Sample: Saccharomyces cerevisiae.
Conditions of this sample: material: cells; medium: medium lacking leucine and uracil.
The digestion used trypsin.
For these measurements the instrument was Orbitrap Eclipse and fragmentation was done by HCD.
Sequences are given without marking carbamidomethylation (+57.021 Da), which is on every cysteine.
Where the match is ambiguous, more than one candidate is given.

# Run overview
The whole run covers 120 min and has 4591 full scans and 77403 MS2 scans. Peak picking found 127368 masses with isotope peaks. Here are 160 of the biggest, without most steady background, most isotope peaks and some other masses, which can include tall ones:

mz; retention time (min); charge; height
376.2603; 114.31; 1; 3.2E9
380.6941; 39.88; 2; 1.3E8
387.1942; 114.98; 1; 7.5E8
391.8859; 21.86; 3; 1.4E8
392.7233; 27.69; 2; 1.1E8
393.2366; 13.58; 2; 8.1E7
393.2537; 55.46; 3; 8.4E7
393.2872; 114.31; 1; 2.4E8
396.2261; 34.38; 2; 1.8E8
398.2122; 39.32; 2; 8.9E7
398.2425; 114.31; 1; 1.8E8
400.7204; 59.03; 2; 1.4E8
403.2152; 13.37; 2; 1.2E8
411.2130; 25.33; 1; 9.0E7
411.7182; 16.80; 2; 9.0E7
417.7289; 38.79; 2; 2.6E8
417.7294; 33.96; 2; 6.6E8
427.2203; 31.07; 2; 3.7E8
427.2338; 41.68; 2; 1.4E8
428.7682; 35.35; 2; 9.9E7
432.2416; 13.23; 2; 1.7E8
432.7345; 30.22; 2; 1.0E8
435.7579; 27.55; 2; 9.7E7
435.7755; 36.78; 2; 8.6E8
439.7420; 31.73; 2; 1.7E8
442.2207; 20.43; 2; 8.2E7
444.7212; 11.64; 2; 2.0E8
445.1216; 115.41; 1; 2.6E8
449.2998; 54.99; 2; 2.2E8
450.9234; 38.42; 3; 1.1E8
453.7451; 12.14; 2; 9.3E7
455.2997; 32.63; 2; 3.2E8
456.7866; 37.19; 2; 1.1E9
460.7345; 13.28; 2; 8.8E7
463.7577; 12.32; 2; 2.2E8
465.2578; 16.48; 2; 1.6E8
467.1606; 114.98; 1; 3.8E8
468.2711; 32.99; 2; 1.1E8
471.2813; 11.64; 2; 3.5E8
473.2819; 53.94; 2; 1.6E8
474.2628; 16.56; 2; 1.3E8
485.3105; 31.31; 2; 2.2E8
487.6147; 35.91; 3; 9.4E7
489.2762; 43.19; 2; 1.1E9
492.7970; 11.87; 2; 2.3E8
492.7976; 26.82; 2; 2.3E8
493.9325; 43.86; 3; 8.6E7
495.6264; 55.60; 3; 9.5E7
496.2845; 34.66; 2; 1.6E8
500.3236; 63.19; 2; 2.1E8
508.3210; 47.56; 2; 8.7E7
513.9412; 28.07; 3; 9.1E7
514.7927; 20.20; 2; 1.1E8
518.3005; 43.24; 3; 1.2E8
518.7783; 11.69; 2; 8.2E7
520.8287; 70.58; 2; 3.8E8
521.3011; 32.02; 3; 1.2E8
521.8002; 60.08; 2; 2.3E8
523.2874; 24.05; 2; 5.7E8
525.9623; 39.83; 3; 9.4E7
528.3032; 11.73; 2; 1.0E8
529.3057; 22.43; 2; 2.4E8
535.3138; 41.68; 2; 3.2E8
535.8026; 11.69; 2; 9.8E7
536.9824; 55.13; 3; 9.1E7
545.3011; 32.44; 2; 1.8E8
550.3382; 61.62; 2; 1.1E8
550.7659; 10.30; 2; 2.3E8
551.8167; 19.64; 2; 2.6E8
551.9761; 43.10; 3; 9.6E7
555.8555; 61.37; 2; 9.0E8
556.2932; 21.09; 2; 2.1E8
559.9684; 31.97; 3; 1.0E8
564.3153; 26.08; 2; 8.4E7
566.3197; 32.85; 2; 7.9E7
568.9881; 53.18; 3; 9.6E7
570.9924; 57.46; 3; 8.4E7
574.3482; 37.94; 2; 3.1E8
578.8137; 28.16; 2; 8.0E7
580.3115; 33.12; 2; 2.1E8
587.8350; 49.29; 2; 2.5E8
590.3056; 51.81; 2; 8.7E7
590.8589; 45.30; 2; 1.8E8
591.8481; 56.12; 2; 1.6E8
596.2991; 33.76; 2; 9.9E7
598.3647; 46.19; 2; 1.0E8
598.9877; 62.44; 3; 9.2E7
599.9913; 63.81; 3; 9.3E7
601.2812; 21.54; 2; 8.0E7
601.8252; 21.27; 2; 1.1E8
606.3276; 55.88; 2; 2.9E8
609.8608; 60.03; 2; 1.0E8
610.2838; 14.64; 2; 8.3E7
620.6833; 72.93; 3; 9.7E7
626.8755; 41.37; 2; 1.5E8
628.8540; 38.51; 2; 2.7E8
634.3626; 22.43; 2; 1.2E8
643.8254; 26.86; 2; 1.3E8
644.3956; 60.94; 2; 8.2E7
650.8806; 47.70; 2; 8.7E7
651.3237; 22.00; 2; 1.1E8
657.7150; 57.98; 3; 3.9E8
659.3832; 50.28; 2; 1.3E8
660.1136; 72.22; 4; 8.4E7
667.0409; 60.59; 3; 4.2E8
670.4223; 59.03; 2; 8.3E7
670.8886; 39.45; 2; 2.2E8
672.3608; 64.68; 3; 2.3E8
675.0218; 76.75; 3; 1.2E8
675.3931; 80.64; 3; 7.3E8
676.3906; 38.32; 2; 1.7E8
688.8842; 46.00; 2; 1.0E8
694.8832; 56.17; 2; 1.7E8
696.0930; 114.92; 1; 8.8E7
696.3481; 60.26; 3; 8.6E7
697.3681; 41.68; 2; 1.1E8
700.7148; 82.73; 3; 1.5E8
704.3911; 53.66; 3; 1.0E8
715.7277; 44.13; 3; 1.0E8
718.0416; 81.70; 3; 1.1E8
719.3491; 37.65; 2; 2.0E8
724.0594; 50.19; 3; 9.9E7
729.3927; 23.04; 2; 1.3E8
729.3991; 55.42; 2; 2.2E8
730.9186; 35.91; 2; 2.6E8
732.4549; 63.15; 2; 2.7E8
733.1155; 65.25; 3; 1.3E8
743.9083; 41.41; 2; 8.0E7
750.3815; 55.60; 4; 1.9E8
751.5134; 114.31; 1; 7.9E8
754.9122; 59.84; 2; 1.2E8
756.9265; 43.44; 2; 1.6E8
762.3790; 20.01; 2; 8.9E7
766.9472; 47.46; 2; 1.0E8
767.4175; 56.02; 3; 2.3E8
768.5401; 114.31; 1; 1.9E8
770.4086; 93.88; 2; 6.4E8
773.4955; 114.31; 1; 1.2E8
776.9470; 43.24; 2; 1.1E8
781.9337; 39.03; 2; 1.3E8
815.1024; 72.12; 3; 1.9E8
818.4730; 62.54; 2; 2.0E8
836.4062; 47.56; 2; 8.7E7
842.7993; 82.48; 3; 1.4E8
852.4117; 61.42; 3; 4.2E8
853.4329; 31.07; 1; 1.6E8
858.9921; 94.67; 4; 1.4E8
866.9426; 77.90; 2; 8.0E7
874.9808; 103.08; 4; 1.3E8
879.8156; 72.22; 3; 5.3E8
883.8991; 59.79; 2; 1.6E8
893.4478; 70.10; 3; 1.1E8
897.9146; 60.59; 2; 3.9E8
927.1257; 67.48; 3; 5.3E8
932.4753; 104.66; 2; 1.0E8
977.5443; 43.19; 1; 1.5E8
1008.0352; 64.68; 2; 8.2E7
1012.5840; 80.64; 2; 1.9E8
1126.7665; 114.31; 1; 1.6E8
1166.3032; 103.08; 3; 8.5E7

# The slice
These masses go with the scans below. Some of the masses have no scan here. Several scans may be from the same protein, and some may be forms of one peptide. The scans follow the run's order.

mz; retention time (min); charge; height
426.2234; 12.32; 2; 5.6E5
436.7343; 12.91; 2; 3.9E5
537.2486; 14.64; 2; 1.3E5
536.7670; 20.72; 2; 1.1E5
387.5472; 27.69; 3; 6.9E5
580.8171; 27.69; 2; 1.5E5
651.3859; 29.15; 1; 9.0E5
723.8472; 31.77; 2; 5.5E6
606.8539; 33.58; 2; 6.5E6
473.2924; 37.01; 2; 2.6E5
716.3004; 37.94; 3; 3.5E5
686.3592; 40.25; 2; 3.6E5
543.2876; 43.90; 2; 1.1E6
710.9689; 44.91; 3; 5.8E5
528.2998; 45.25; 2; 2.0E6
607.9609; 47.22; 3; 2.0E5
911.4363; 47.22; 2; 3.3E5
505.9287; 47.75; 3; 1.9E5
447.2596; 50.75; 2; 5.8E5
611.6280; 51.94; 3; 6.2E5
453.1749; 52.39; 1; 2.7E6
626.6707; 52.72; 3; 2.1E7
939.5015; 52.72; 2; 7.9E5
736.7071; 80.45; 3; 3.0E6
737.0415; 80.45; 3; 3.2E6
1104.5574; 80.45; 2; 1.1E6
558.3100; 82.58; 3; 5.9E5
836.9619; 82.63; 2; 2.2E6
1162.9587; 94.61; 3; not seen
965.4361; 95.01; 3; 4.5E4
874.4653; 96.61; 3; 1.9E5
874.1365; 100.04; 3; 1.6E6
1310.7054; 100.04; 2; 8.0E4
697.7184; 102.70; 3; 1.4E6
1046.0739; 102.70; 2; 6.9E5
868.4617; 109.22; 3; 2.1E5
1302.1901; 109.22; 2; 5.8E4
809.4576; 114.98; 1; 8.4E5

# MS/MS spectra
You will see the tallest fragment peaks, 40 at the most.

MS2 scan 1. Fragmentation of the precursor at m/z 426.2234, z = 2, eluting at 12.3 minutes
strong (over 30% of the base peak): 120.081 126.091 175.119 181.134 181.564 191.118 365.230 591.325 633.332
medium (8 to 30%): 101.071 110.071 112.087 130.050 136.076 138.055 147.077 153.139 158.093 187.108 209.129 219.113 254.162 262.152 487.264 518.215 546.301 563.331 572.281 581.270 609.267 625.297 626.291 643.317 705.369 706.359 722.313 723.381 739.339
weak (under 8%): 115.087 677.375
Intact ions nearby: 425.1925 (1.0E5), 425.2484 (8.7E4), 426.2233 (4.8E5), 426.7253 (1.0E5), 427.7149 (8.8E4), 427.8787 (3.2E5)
ID: AFSNK[Acetyl]SR (prob. 98%)
Peak labels: immonium R-17 = 112.087, immonium F = 120.081, immonium K(ac)-17 = 126.091, y_1-17 = 158.093, y_1 = 175.119, a_2 = 191.118, b_2 = 219.113, y_2 = 262.152, y_4 = 546.301, b_5-18 = 572.281, y_5 = 633.332

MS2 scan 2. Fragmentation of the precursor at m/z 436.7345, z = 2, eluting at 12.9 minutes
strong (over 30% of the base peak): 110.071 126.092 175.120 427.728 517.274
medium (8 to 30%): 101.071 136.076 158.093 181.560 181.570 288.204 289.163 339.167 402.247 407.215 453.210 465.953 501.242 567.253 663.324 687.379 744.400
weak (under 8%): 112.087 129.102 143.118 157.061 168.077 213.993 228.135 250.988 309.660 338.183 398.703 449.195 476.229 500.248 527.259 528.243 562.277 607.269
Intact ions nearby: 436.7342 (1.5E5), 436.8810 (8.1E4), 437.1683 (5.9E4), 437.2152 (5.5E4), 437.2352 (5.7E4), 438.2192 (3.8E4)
ID: QGK[Acetyl]DNLR (prob. 99%)
Peak labels: a_1 = 101.071, immonium R-17 = 112.087, immonium K(ac)-17 = 126.092, immonium K(ac) = 143.118, a_2 = 158.093, b_2-18 = 168.077, y_1 = 175.120, internal-GK[Acetyl] = 228.135, y_2 = 288.204, b_3-18 = 338.183, b_3-17 = 339.167, y_3 = 402.247, parent-18^2 = 427.728, b_4-18 = 453.210, y_4-17 = 500.248, y_4 = 517.274, b_5-18 = 567.253, y_5 = 687.379, y_6 = 744.400

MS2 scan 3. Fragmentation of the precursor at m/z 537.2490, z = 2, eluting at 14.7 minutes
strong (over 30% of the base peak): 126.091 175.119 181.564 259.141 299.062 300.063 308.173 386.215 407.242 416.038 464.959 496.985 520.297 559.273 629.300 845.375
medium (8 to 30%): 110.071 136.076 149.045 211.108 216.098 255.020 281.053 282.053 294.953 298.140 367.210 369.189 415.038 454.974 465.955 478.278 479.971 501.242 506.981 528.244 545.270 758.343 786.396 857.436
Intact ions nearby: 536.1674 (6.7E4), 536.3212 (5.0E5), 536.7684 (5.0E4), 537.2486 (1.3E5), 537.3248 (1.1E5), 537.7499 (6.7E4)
ID: [Acetyl]-SVSEQDPNR (prob. 99%)
Peak labels: y_1 = 175.119, b_2-18 = 211.108, b_3-18 = 298.140, y_3-17 = 369.189, y_3 = 386.215, y_4 = 501.242, parent-18^2 = 528.244, y_5 = 629.300, y_6 = 758.343, y_7 = 845.375

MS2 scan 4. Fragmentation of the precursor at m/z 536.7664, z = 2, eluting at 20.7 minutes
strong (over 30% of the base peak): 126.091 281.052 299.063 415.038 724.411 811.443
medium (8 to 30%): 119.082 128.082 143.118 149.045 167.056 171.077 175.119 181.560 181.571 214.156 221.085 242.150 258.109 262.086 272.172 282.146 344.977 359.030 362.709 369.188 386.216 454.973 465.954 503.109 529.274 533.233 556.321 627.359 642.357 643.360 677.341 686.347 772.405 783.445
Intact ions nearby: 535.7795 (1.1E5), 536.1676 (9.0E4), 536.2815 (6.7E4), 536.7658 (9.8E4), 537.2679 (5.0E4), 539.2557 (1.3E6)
ID: TCSPAGLPNR (prob. 99%)
Peak labels: y_1 = 175.119, internal-AGL = 242.150, b_2 = 262.086, y_7^2 = 362.709, y_3-17 = 369.188, y_3 = 386.216, y_5 = 556.321, y_6 = 627.359, y_7 = 724.411, y_8 = 811.443

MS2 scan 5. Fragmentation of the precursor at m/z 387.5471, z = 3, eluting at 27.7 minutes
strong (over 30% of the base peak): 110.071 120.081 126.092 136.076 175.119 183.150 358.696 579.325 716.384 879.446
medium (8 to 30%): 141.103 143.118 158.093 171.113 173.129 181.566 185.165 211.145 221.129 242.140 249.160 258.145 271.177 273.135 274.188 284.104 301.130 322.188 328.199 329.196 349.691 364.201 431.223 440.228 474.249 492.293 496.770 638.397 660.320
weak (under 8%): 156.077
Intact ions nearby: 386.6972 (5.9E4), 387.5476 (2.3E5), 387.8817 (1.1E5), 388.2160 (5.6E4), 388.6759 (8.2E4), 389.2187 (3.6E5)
ID: APIYHSK[Acetyl]FR (prob. 99%)
Peak labels: immonium H = 110.071, immonium F = 120.081, immonium K(ac)-17 = 126.092, immonium Y = 136.076, a_2 = 141.103, immonium K(ac) = 143.118, y_1-17 = 158.093, y_1 = 175.119, internal-PI-28 = 183.150, internal-PI = 211.145, internal-SK[Acetyl] = 258.145, internal-YH-28 = 273.135, internal-YH = 301.130, y_2 = 322.188, y_5-18^2 = 349.691, y_5^2 = 358.696, y_6-18^2 = 431.223, y_6^2 = 440.228, y_3 = 492.293, y_7^2 = 496.770, y_4 = 579.325, y_5 = 716.384, y_6 = 879.446

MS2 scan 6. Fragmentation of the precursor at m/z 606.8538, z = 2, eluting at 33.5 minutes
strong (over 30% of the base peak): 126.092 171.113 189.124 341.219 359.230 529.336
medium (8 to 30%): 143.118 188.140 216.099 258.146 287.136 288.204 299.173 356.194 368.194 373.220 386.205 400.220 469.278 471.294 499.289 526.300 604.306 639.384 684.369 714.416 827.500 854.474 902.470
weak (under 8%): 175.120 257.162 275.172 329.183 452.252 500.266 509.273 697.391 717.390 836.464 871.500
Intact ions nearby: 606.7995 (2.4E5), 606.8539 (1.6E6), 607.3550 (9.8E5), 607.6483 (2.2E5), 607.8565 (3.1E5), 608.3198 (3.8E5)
ID: K[Acetyl]IEGDVIQLR (prob. 85%)
Peak labels: immonium K(ac)-17 = 126.092, a_1 = 143.118, y_1 = 175.120, y_2 = 288.204, b_4-18 = 452.252, y_4 = 529.336, b_6 = 684.369

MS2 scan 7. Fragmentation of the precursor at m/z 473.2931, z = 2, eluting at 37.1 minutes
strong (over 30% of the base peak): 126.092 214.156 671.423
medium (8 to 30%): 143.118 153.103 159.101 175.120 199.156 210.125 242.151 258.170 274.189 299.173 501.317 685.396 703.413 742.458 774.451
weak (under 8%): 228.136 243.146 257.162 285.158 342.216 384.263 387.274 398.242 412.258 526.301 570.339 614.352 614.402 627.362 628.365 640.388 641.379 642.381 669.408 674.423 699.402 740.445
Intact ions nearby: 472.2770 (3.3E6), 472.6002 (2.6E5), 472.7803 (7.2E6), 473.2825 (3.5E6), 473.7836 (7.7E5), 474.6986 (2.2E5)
ID: unassigned

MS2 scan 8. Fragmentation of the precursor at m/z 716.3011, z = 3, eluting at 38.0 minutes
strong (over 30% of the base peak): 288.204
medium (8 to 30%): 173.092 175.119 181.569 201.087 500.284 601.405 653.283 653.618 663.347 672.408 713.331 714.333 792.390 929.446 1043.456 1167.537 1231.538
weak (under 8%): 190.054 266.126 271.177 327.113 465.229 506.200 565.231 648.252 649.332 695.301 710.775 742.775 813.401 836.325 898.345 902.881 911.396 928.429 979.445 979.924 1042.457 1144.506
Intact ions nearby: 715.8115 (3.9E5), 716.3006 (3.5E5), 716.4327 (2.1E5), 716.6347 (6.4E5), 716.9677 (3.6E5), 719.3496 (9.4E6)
ID: [Acetyl]-M[Oxidation]HQDFQEDEHEYPDIR (prob. 99%)
Peak labels: y_1 = 175.119, b_1 = 190.054, internal-HQ = 266.126, y_2-17 = 271.177, y_2 = 288.204, b_2 = 327.113, y_7^2 = 465.229, y_4 = 500.284, b_4-64 = 506.200, y_15^3 = 653.283, y_15^3+i = 653.618, y_5 = 663.347, b_11^2 = 742.775, y_6 = 792.390, y_7 = 929.446

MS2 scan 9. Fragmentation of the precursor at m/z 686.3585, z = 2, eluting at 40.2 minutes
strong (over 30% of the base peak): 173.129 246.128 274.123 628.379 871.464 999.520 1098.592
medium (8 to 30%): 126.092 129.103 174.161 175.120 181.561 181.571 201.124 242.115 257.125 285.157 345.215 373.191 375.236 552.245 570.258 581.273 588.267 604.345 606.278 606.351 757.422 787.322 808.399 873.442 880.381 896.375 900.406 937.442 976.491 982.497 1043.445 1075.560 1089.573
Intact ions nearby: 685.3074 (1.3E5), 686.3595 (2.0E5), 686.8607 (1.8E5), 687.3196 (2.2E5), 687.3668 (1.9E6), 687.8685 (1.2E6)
ID: CLVQNEPGVLSR (prob. 99%)
Peak labels: internal-LS-28 = 173.129, y_1 = 175.120, internal-LS = 201.124, a_2 = 246.128, b_2 = 274.123, b_3 = 373.191, y_3 = 375.236, y_6 = 628.379, y_7 = 757.422, y_8 = 871.464, y_9-17 = 982.497, y_9 = 999.520, y_10 = 1098.592

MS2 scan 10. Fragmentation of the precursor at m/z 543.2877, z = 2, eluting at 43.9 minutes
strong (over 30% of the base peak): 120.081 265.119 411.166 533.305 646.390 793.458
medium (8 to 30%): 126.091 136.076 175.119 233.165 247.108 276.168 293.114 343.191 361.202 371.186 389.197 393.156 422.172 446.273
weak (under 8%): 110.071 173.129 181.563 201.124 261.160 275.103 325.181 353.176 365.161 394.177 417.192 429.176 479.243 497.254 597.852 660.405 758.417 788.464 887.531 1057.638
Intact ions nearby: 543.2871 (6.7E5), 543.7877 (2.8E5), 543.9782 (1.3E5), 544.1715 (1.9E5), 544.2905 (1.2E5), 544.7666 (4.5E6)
ID: EYFLSK[Acetyl]TR (prob. 99%)
Peak labels: immonium F = 120.081, immonium K(ac)-17 = 126.091, immonium Y = 136.076, internal-LS-28 = 173.129, y_1 = 175.119, internal-LS = 201.124, internal-FL-28 = 233.165, internal-FL = 261.160, a_2 = 265.119, b_2-18 = 275.103, y_2 = 276.168, b_2 = 293.114, b_3-18 = 422.172, y_3 = 446.273, y_4 = 533.305, y_5 = 646.390, y_6 = 793.458

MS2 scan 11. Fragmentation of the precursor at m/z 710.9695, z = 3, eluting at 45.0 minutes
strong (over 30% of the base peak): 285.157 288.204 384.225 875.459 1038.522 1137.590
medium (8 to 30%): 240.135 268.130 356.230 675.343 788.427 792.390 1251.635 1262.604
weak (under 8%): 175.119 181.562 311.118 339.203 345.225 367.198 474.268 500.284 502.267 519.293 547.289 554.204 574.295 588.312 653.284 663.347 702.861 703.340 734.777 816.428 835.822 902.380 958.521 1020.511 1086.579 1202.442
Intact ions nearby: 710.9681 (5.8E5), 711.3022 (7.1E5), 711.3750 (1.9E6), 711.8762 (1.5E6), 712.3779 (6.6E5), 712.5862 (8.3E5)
Relative to scan 8, the neutral mass is about 15.99 Da lighter. The peaks in common include that scan's y_1, y_2, y_4, y_5, y_6 and y_15^3. Shifted by that mass, divided by the ion's charge: that scan's b_2 to 311.118, b_11^2 to 734.777.
ID: [Acetyl]-MHQDFQEDEHEYPDIR (prob. 90%)
Peak labels: y_1 = 175.119, y_2 = 288.204, b_2 = 311.118, y_4 = 500.284, b_4 = 554.204, y_15^3 = 653.284, y_5 = 663.347, b_11^2 = 734.777, y_6 = 792.390, y_14-17^2 = 902.380, b_9 = 1202.442

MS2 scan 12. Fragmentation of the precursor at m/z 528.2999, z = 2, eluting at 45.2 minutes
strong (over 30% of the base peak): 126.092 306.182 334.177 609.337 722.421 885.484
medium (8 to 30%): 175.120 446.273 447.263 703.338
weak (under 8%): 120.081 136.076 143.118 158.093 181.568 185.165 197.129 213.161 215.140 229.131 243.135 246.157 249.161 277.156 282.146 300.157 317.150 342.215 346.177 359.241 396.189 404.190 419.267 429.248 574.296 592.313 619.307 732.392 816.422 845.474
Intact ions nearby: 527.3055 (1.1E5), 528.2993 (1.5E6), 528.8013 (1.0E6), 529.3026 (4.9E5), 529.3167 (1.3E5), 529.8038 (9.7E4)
ID: K[Acetyl]YIYSLAR (prob. 95%)
Peak labels: immonium K(ac)-17 = 126.092, immonium Y = 136.076, a_1 = 143.118, y_1-17 = 158.093, y_1 = 175.120, y_2-17 = 229.131, y_2 = 246.157, internal-YI-28 = 249.161, internal-YI = 277.156, a_2 = 306.182, b_2-17 = 317.150, b_2 = 334.177, y_3-17 = 342.215, y_3 = 359.241, a_3 = 419.267, b_3-18 = 429.248, y_4 = 446.273, b_3 = 447.263, b_4-18 = 592.313, y_5 = 609.337, y_6 = 722.421, y_7 = 885.484

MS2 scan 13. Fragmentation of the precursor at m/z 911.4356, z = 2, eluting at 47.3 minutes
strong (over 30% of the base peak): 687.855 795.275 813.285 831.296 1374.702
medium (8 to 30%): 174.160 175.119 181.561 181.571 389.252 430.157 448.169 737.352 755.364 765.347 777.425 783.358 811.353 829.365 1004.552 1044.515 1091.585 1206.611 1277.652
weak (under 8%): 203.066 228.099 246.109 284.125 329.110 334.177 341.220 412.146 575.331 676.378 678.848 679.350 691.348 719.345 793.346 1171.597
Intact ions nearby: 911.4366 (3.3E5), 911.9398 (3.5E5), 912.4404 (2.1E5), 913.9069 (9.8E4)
ID: SDSGTPADSGK[Acetyl]TTWTLR (prob. 99%)
Peak labels: y_1 = 175.119, b_2 = 203.066, internal-SGT-18 = 228.099, internal-SGT = 246.109, internal-PAD = 284.125, b_4-18 = 329.110, y_3 = 389.252, b_5-18 = 430.157, b_5 = 448.169, y_4 = 575.331, y_5 = 676.378, y_12-18^2 = 678.848, y_12-18^2+i = 679.350, y_12^2 = 687.855, y_6 = 777.425, y_8 = 1004.552, y_9 = 1091.585, y_10 = 1206.611, y_11 = 1277.652, y_12 = 1374.702

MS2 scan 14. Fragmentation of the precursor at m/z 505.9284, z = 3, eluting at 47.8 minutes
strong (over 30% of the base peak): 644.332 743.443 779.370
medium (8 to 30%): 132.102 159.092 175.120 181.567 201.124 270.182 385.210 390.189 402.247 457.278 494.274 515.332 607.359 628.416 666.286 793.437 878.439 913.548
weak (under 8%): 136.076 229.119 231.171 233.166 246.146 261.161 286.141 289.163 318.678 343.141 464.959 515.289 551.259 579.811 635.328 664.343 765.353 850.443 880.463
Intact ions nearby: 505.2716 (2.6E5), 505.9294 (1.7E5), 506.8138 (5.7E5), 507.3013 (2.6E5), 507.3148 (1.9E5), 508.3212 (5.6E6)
ID: DLEEERDLELVR (prob. 90%)
Peak labels: y_1 = 175.120, a_2 = 201.124, b_2 = 229.119, y_8^2 = 515.289, y_9^2 = 579.811, y_10-18^2 = 635.328, y_10^2 = 644.332

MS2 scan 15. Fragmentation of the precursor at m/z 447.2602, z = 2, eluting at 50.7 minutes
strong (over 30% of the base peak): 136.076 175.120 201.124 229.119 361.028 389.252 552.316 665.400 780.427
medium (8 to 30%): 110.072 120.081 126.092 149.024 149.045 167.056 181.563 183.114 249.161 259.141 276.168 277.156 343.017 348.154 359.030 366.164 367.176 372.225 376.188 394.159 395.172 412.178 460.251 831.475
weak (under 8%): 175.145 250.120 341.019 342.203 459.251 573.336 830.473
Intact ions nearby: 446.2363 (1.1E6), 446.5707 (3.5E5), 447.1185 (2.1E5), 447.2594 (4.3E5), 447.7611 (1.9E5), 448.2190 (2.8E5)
ID: LDLYLTR (prob. 99%)
Peak labels: immonium Y = 136.076, y_1 = 175.120, a_2 = 201.124, b_2 = 229.119, internal-LY-28 = 249.161, y_2-17 = 259.141, y_2 = 276.168, internal-LY = 277.156, b_3 = 342.203, y_3-17 = 372.225, y_3 = 389.252, y_4 = 552.316, y_5 = 665.400, y_6 = 780.427

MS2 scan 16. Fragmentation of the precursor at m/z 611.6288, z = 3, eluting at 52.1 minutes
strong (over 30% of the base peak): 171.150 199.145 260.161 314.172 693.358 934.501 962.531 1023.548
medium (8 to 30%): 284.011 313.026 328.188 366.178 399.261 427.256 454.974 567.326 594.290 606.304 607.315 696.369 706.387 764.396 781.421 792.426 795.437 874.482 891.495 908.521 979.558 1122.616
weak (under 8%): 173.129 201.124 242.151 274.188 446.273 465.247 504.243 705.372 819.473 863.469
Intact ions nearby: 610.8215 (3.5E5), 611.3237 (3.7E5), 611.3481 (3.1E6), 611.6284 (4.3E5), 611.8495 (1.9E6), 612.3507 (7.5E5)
ID: YTYHTIFSDVCK[Acetyl]TR (prob. 60%)
Peak labels: y_3 = 446.273, y_4 = 606.304, y_5 = 705.372

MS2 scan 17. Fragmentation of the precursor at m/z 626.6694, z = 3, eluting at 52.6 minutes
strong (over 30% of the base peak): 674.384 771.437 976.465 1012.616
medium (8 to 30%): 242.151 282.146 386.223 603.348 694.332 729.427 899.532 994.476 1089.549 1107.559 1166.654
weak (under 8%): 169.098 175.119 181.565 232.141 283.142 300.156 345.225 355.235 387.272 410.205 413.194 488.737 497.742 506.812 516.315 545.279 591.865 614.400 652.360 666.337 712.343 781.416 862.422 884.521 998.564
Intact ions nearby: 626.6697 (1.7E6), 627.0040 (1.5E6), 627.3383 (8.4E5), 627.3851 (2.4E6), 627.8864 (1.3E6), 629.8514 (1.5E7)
ID: EK[Acetyl]QFHPANLPASEVLR (prob. 99%)
Peak labels: internal-PA = 169.098, y_1 = 175.119, b_2-18 = 282.146, internal-PAN = 283.142, b_2 = 300.156, y_7^2 = 386.223, y_3 = 387.272, b_3-18 = 410.205, internal-QFH = 413.194, b_8-18^2 = 488.737, b_8^2 = 497.742, y_4 = 516.315, b_9-18^2 = 545.279, y_5 = 603.348, y_12^2 = 652.360, y_6 = 674.384, b_5-18 = 694.332, b_5 = 712.343, y_7 = 771.437, y_14-17^2 = 781.416, b_7-18 = 862.422, y_8 = 884.521, b_8-18 = 976.465, b_8 = 994.476, y_9 = 998.564, b_9-18 = 1089.549, b_9 = 1107.559, y_11 = 1166.654

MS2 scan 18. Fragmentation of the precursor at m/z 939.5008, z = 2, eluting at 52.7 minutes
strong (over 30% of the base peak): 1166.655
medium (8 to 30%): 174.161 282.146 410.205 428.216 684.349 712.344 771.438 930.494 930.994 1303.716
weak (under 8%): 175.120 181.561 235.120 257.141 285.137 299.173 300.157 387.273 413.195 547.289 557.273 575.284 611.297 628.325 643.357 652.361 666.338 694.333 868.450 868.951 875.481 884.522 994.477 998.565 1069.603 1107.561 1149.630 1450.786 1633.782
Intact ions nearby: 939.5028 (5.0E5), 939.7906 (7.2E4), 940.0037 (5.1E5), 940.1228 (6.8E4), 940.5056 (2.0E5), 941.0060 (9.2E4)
Same neutral mass as scan 17, in a different charge state and at about the same time. Recurring here: scan 17's b_9, y_1, y_3, y_7, y_8, y_9, y_11 and y_12^2.
ID: EK[Acetyl]QFHPANLPASEVLR (prob. 95%)
Peak labels: y_1 = 175.120, internal-HP = 235.120, internal-FH-28 = 257.141, b_2-18 = 282.146, internal-FH = 285.137, internal-K[Acetyl]Q = 299.173, b_2 = 300.157, y_3 = 387.273, b_3-18 = 410.205, internal-QFH = 413.195, b_3 = 428.216, a_4 = 547.289, b_4-18 = 557.273, b_4 = 575.284, y_12-18^2 = 643.357, y_12^2 = 652.361, a_5 = 684.349, b_5-18 = 694.333, b_5 = 712.344, y_7 = 771.438, y_8 = 884.522, parent-18^2 = 930.494, parent-17^2 = 930.994, b_8 = 994.477, y_9 = 998.565, y_10 = 1069.603, b_9 = 1107.561, y_11-17 = 1149.630, y_11 = 1166.655, y_12 = 1303.716, y_13 = 1450.786

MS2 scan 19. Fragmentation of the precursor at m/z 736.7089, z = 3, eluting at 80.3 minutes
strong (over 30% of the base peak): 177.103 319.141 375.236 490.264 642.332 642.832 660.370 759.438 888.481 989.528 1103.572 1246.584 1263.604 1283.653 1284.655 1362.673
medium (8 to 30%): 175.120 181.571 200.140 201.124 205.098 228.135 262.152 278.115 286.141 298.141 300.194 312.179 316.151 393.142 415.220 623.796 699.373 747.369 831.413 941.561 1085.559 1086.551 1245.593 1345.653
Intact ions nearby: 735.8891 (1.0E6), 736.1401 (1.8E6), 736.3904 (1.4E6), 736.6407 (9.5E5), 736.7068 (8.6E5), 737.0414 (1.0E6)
ID: GFNIDSLVVCNTEVK[Acetyl]DLSR (prob. 99%)
Peak labels: y_1 = 175.120, a_2 = 177.103, internal-NI-28 = 200.140, internal-SL = 201.124, b_2 = 205.098, internal-NI = 228.135, y_2 = 262.152, internal-K[Acetyl]D = 286.141, internal-IDS-18 = 298.141, internal-SLV = 300.194, internal-IDS = 316.151, b_3 = 319.141, y_3 = 375.236, internal-DSLV = 415.220, y_4 = 490.264, y_10-17^2 = 623.796, y_5 = 660.370, b_7 = 747.369, y_6 = 759.438, y_7 = 888.481, y_8 = 989.528, y_9-18 = 1085.559, y_9-17 = 1086.551, y_9 = 1103.572, y_10-18 = 1245.593, y_10-17 = 1246.584, y_10 = 1263.604, y_11-17 = 1345.653, y_11 = 1362.673

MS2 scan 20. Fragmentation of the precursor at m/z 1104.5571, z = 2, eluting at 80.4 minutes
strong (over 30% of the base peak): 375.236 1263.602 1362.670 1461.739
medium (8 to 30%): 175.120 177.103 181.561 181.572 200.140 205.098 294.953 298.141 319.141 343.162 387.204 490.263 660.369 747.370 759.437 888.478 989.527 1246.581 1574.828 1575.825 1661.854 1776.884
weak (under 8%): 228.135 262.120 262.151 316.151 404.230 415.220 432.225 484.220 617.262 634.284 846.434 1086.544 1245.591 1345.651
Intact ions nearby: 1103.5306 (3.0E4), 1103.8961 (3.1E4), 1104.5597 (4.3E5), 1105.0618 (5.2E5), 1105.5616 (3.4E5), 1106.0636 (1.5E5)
The same neutral mass as scan 19, at another charge and at about the same time. Recurring here: that scan's y_3, y_4, y_5, y_6, y_7, y_8, y_10 and y_11.
ID: GFNIDSLVVCNTEVK[Acetyl]DLSR (prob. 99%)
Peak labels: y_1 = 175.120, a_2 = 177.103, internal-NI-28 = 200.140, b_2 = 205.098, internal-NI = 228.135, internal-FN = 262.120, y_2 = 262.151, internal-IDS-18 = 298.141, internal-IDS = 316.151, b_3 = 319.141, internal-NID = 343.162, y_3 = 375.236, a_4 = 404.230, internal-DSLV = 415.220, b_4 = 432.225, y_4 = 490.263, b_6-17 = 617.262, b_6 = 634.284, y_5 = 660.369, b_7 = 747.370, y_6 = 759.437, b_8 = 846.434, y_7 = 888.478, y_8 = 989.527, y_9-17 = 1086.544, y_10-18 = 1245.591, y_10-17 = 1246.581, y_10 = 1263.602, y_11-17 = 1345.651, y_11 = 1362.670, y_12 = 1461.739, y_13 = 1574.828, y_13+i = 1575.825, y_14 = 1661.854, y_15 = 1776.884

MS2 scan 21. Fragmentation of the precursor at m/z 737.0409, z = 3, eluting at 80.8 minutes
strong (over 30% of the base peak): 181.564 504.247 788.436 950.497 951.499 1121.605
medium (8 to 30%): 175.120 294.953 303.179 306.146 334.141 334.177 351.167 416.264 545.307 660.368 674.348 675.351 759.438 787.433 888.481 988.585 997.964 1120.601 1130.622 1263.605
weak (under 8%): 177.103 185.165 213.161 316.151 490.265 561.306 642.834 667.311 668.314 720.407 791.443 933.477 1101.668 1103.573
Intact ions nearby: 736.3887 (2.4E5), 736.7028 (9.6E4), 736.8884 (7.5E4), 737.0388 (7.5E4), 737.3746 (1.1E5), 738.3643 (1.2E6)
ID: GFNIDSLVVCNTEVK[Acetyl]DLSR with an M+1 precursor (prob. 90%)
Peak labels: y_1 = 175.120, a_2 = 177.103, y_4 = 490.265, y_5 = 660.368, y_6 = 759.438, y_7 = 888.481, y_9 = 1103.573, y_10 = 1263.605

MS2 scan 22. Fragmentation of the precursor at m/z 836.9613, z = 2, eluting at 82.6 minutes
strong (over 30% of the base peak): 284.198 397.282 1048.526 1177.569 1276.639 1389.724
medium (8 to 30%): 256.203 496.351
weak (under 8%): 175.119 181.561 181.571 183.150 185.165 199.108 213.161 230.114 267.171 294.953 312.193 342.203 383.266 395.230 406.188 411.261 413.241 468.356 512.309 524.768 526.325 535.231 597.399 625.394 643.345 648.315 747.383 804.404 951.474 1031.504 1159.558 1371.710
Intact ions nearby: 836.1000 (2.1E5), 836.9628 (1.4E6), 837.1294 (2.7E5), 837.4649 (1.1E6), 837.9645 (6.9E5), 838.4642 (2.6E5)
ID: LK[Acetyl]LVEPFGVLECAR (prob. 99%)
Peak labels: y_1 = 175.119, internal-LV-28 = 185.165, internal-LV = 213.161, a_2 = 256.203, b_2-17 = 267.171, b_2 = 284.198, internal-LVE = 342.203, internal-K[Acetyl]LV = 383.266, b_3 = 397.282, y_3 = 406.188, a_4 = 468.356, b_4 = 496.351, internal-K[Acetyl]LVE = 512.309, y_9^2 = 524.768, y_4 = 535.231, a_5 = 597.399, b_5 = 625.394, internal-PFGVLE = 643.345, y_5 = 648.315, y_6 = 747.383, y_7 = 804.404, y_8 = 951.474, y_9-17 = 1031.504, y_9 = 1048.526, y_10-18 = 1159.558, y_10 = 1177.569, y_11 = 1276.639, y_12-18 = 1371.710, y_12 = 1389.724

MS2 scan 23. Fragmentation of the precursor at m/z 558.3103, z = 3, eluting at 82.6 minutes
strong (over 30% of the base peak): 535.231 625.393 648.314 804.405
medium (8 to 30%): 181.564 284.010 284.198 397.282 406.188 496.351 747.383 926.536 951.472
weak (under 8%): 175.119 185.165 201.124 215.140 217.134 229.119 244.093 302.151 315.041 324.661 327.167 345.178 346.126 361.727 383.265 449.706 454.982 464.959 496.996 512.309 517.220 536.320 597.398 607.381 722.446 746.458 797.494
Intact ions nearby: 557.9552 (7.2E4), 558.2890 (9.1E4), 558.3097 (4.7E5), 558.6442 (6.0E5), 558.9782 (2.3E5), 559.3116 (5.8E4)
The same neutral mass as scan 22, at another charge and at about the same time. Shared peaks include that scan's b_5, y_1, y_3, y_4, y_5, y_6, y_7 and y_8.
ID: LK[Acetyl]LVEPFGVLECAR (prob. 75%) or [Acetyl]-LKLVEPFGVLECAR (prob. 20%)
Peak labels for the leading candidate: y_1 = 175.119, internal-VE-28 = 201.124, internal-VE = 229.119, b_2 = 284.198, internal-PFG = 302.151, y_5^2 = 324.661, b_6^2 = 361.727, internal-K[Acetyl]LV = 383.265, b_3 = 397.282, y_3 = 406.188, b_4 = 496.351, internal-K[Acetyl]LVE = 512.309, y_4-18 = 517.220, y_4 = 535.231, a_5 = 597.398, b_5-18 = 607.381, b_5 = 625.393, y_5 = 648.314, b_6 = 722.446, y_6 = 747.383, y_7 = 804.405, b_8 = 926.536, y_8 = 951.472

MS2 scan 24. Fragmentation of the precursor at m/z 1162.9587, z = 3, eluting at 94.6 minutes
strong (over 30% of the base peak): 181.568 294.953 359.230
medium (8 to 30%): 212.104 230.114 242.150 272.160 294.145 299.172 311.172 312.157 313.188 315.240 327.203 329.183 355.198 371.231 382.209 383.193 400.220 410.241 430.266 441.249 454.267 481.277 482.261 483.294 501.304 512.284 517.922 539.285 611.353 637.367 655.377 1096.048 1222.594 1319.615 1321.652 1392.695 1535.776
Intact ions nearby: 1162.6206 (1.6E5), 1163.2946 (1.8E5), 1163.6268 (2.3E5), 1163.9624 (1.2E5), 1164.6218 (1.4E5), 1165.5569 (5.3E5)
ID: unknown

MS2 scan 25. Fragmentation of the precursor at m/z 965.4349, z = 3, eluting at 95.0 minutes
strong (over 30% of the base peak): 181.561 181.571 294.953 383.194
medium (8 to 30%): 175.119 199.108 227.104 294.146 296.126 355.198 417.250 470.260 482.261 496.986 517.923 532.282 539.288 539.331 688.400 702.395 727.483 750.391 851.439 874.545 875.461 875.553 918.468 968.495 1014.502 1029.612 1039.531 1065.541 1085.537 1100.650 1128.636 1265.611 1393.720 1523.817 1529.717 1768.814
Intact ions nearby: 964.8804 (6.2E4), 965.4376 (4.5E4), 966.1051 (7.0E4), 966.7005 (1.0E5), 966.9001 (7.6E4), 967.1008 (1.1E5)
ID: SICALGEFADWDPESMAYTAFQTQR (prob. 90%)
Peak labels: y_1 = 175.119, y_4 = 532.282, y_6 = 750.391, y_7 = 851.439, y_8 = 1014.502, y_9 = 1085.537, y_13 = 1529.717

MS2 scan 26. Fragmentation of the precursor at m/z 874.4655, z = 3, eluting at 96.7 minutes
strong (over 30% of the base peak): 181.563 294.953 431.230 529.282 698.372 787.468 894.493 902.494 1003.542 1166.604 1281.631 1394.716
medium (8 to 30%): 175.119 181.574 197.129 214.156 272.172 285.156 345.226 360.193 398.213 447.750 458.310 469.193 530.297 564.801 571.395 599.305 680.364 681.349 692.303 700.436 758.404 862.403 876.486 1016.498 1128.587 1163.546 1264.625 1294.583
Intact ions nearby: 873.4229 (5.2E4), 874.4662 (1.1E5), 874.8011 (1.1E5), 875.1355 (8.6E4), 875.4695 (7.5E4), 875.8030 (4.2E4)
ID: QIEDLVPVYAVLDYTNSEIIK[Carbamyl]R (prob. 40%)
Peak labels: y_1 = 175.119, internal-VP = 197.129, a_2 = 214.156, b_4-17 = 469.193, internal-PVYAV = 530.297, b_5 = 599.305, b_6-18 = 680.364, b_6-17 = 681.349, b_6 = 698.372, b_8-18 = 876.486, b_8 = 894.493, y_7 = 902.494, y_8 = 1003.542, b_10 = 1128.587, y_9 = 1166.604, y_10-17 = 1264.625, y_10 = 1281.631, y_11 = 1394.716

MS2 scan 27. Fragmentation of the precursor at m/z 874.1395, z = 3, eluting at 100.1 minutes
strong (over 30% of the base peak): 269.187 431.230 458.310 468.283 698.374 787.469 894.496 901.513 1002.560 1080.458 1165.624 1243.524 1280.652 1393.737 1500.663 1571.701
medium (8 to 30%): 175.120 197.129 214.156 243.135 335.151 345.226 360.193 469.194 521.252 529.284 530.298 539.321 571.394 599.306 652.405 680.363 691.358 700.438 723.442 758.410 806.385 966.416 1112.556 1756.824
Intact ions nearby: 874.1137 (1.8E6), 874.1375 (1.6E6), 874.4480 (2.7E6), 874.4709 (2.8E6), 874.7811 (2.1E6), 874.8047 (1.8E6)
ID: QIEDLVPVYAVLDYTNSEIIK[Acetyl]R (prob. 99%)
Peak labels: y_1 = 175.120, internal-VP = 197.129, a_2 = 214.156, internal-IE = 243.135, y_2 = 345.226, internal-PVY = 360.193, internal-PVYA = 431.230, y_3 = 458.310, b_4-17 = 469.194, internal-PVYAV = 530.298, y_4 = 571.394, b_5 = 599.306, b_6-18 = 680.363, b_6 = 698.374, y_5 = 700.438, y_6 = 787.469, b_8 = 894.496, y_7 = 901.513, y_8 = 1002.560, y_9 = 1165.624, y_10 = 1280.652, y_11 = 1393.737

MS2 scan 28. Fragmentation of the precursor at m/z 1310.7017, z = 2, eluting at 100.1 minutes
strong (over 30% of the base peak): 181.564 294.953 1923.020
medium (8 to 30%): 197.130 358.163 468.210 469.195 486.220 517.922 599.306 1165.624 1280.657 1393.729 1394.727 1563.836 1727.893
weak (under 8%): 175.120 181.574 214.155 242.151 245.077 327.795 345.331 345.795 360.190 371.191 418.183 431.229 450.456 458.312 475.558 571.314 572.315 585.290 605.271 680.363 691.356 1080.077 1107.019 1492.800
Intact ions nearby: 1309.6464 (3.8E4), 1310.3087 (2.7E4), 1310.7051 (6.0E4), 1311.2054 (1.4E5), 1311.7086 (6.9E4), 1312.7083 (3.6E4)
Same neutral mass as scan 27, in a different charge state and at about the same time. The peaks in common include that scan's b_5, y_1, y_3, y_9, y_10 and y_11.
ID: QIEDLVPVYAVLDYTNSEIIK[Acetyl]R (prob. 99%)
Peak labels: y_1 = 175.120, internal-VP = 197.130, a_2 = 214.155, b_2 = 242.151, internal-ED = 245.077, internal-IED = 358.163, internal-PVY = 360.190, b_3 = 371.191, internal-PVYA = 431.229, y_3 = 458.312, b_4-18 = 468.210, b_4-17 = 469.195, b_4 = 486.220, a_5 = 571.314, b_5 = 599.306, b_6-18 = 680.363, y_9 = 1165.624, y_10 = 1280.657, y_11 = 1393.729, y_11+i = 1394.727, y_12 = 1492.800, y_13 = 1563.836, y_16 = 1923.020

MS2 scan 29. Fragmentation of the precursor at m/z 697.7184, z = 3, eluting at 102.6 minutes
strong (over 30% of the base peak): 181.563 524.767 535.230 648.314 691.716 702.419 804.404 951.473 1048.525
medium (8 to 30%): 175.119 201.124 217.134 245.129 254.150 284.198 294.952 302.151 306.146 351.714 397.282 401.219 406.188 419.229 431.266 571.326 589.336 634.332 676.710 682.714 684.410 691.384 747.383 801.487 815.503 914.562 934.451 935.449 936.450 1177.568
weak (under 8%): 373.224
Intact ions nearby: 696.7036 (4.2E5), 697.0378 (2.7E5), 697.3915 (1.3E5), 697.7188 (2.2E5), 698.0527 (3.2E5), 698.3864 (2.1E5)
Compared with scan 22, the neutral mass is about 418.23 Da heavier. The peaks in common include that scan's y_4, y_5, y_6, y_7, y_8, y_9, y_9^2 and y_10. Moved by the same mass: that scan's b_2 to 702.419 (b_6 here), b_3 to 815.503 (b_7 here).
ID: ISAFLK[Acetyl]LVEPFGVLECAR (prob. 95%)
Peak labels: y_1 = 175.119, b_2 = 201.124, internal-PF-28 = 217.134, internal-PF = 245.129, b_3-18 = 254.150, internal-LK[Acetyl] = 284.198, internal-PFG = 302.151, internal-SAF = 306.146, b_6^2 = 351.714, internal-LK[Acetyl]L = 397.282, b_4-18 = 401.219, y_3 = 406.188, b_4 = 419.229, internal-FLK[Acetyl] = 431.266, y_9^2 = 524.767, y_4 = 535.230, y_5 = 648.314, b_6-18 = 684.410, parent-18^3 = 691.716, b_6 = 702.419, y_6 = 747.383, y_7 = 804.404, b_7 = 815.503, y_8-17 = 934.451, y_8-17+i = 935.449, y_8-17+2i = 936.450, y_8 = 951.473, y_9 = 1048.525, y_10 = 1177.568

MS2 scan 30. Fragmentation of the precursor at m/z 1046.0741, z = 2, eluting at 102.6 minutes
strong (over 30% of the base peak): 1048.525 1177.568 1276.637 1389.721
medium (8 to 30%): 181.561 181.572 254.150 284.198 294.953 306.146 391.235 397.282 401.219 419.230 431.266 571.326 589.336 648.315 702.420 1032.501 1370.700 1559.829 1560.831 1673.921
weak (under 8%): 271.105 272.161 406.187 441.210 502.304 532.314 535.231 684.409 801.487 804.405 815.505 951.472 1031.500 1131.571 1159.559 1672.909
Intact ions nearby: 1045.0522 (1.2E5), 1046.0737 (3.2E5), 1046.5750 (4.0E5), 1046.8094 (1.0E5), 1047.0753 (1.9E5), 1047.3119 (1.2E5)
The same neutral mass as scan 29, at another charge and at about the same time. Recurring here: that scan's b_7, y_3, y_4, y_5, y_7, y_8, y_9 and y_10.
ID: ISAFLK[Acetyl]LVEPFGVLECAR (prob. 99%)
Peak labels: b_3-18 = 254.150, b_3 = 272.161, internal-LK[Acetyl] = 284.198, internal-SAF = 306.146, a_4 = 391.235, internal-LK[Acetyl]L = 397.282, b_4-18 = 401.219, y_3 = 406.187, b_4 = 419.230, internal-FLK[Acetyl] = 431.266, internal-AFLK[Acetyl] = 502.304, b_5 = 532.314, y_4 = 535.231, y_5 = 648.315, b_6-18 = 684.409, b_6 = 702.420, y_7 = 804.405, b_7 = 815.505, y_8 = 951.472, y_9-17 = 1031.500, y_9 = 1048.525, y_10-18 = 1159.559, y_10 = 1177.568, y_11 = 1276.637, y_12 = 1389.721, y_13 = 1559.829, y_13+i = 1560.831, y_14 = 1672.909, y_14+i = 1673.921

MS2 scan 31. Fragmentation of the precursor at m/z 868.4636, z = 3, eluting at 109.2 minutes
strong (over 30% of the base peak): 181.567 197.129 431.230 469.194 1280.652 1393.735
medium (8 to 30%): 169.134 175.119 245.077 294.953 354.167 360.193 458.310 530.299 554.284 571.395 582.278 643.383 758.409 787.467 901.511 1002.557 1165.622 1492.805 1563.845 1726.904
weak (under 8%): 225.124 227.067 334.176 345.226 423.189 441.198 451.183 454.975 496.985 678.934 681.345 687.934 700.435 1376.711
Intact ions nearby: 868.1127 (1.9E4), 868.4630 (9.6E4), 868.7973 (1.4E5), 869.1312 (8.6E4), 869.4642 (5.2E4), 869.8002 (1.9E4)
Against scan 28, the neutral mass is about 17.02 Da lighter. The peaks in common include that scan's y_1, y_3, y_9, y_10, y_11, y_12 and y_13. Moved by the same mass: scan 28's b_2 to 225.124, b_3 to 354.167, b_4 to 469.194, b_5 to 582.278.
ID: [Gln->pyro-Glu]-QIEDLVPVYAVLDYTNSEIIK[Acetyl]R (prob. 99%)
Peak labels: y_1 = 175.119, a_2 = 197.129, b_2 = 225.124, internal-ED-18 = 227.067, internal-ED = 245.077, internal-VYA = 334.176, y_2 = 345.226, b_3 = 354.167, internal-PVY = 360.193, internal-PVYA = 431.230, a_4 = 441.198, b_4-18 = 451.183, y_3 = 458.310, b_4 = 469.194, internal-PVYAV = 530.299, a_5 = 554.284, y_4 = 571.395, b_5 = 582.278, internal-PVYAVL = 643.383, b_6 = 681.345, y_5 = 700.435, y_6 = 787.467, y_7 = 901.511, y_8 = 1002.557, y_9 = 1165.622, y_10 = 1280.652, y_11-17 = 1376.711, y_11 = 1393.735, y_12 = 1492.805, y_13 = 1563.845, y_14 = 1726.904

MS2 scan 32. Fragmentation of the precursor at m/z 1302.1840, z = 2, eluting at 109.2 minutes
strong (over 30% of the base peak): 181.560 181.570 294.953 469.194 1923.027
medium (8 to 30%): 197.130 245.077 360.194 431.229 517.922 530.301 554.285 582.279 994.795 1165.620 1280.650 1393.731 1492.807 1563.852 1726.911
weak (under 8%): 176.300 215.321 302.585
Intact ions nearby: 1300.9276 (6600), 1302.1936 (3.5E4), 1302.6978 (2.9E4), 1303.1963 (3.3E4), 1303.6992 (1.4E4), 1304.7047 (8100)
The same neutral mass as scan 31, at another charge and at about the same time. Shared peaks include that scan's b_4, b_5, y_9, y_10, y_11, y_12, y_13 and y_14.
ID: [Gln->pyro-Glu]-QIEDLVPVYAVLDYTNSEIIK[Acetyl]R (prob. 90%)
Peak labels: a_2 = 197.130, internal-ED = 245.077, internal-PVY = 360.194, internal-PVYA = 431.229, b_4 = 469.194, internal-PVYAV = 530.301, a_5 = 554.285, b_5 = 582.279, y_9 = 1165.620, y_10 = 1280.650, y_11 = 1393.731, y_12 = 1492.807, y_13 = 1563.852, y_14 = 1726.911, y_16 = 1923.027

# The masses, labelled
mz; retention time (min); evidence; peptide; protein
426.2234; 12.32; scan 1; AFSNK[Acetyl]SR; PEX17
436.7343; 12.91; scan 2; QGK[Acetyl]DNLR; RSC6
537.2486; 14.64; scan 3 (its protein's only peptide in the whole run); [Acetyl]-SVSEQDPNR; RXT3 (rests on one peptide)
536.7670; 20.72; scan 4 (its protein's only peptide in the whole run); TCSPAGLPNR; TRE2 (rests on one peptide)
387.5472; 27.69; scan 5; APIYHSK[Acetyl]FR; NDC1
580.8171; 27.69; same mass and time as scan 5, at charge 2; APIYHSK[Acetyl]FR; NDC1
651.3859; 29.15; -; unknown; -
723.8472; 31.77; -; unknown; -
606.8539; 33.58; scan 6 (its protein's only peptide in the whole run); K[Acetyl]IEGDVIQLR; IMG2 (rests on one peptide)
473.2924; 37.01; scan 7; unknown; -
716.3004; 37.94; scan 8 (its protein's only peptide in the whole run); [Acetyl]-M[Oxidation]HQDFQEDEHEYPDIR; STE14 (rests on one peptide)
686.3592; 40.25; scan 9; CLVQNEPGVLSR; ILV6
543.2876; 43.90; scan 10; EYFLSK[Acetyl]TR; ISD11
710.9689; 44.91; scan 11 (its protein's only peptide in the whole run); [Acetyl]-MHQDFQEDEHEYPDIR; STE14 (rests on one peptide)
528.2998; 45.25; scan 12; K[Acetyl]YIYSLAR; SVP26
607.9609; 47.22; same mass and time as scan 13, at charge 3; SDSGTPADSGK[Acetyl]TTWTLR; RSC6
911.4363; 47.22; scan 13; SDSGTPADSGK[Acetyl]TTWTLR; RSC6
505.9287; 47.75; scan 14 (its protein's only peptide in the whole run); DLEEERDLELVR; SDS3 (rests on one peptide)
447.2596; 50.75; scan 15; LDLYLTR; RSC6
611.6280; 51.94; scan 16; YTYHTIFSDVCK[Acetyl]TR (uncertain); NDC1, if the peptide is right
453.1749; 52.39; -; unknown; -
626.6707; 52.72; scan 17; EK[Acetyl]QFHPANLPASEVLR; ILV6
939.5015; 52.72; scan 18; EK[Acetyl]QFHPANLPASEVLR; ILV6
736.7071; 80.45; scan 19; GFNIDSLVVCNTEVK[Acetyl]DLSR; ILV6
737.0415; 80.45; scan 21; GFNIDSLVVCNTEVK[Acetyl]DLSR with an M+1 precursor; ILV6
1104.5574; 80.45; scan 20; GFNIDSLVVCNTEVK[Acetyl]DLSR; ILV6
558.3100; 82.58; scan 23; LK[Acetyl]LVEPFGVLECAR (site uncertain); ILV6
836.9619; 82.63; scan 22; LK[Acetyl]LVEPFGVLECAR; ILV6
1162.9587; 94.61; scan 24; unknown; -
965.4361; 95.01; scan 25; SICALGEFADWDPESMAYTAFQTQR; NDC1
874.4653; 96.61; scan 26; QIEDLVPVYAVLDYTNSEIIK[Carbamyl]R (only a guess); ILV6, if the peptide is right
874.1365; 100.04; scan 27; QIEDLVPVYAVLDYTNSEIIK[Acetyl]R; ILV6
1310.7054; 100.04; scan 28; QIEDLVPVYAVLDYTNSEIIK[Acetyl]R; ILV6
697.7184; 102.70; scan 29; ISAFLK[Acetyl]LVEPFGVLECAR; ILV6
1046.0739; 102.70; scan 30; ISAFLK[Acetyl]LVEPFGVLECAR; ILV6
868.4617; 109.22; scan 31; [Gln->pyro-Glu]-QIEDLVPVYAVLDYTNSEIIK[Acetyl]R; ILV6
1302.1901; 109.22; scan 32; [Gln->pyro-Glu]-QIEDLVPVYAVLDYTNSEIIK[Acetyl]R; ILV6
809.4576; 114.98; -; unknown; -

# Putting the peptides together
- Scans 2, 13 and 15: 3 peptides of Chromatin structure-remodeling complex protein RSC6 (RSC6, P25632). These scans cover residues 43-49, 88-104 and 211-217 of its 483 residues.
- Scans 5 and 25: 2 peptides of Nucleoporin NDC1 (NDC1, P32500). These scans cover residues 307-315 and 558-582 of its 655 residues. Scan 16 may belong here too.
- Scans 9, 17, 18, 19, 20, 21, 22, 23, 27, 28, 29, 30, 31 and 32: 6 peptides of Acetolactate synthase small subunit, mitochondrial (ILV6, P25605). These scans cover residues 82-93, 102-120, 138-159, 201-216 and 255-272 of its 309 residues. Scan 26 may belong here too.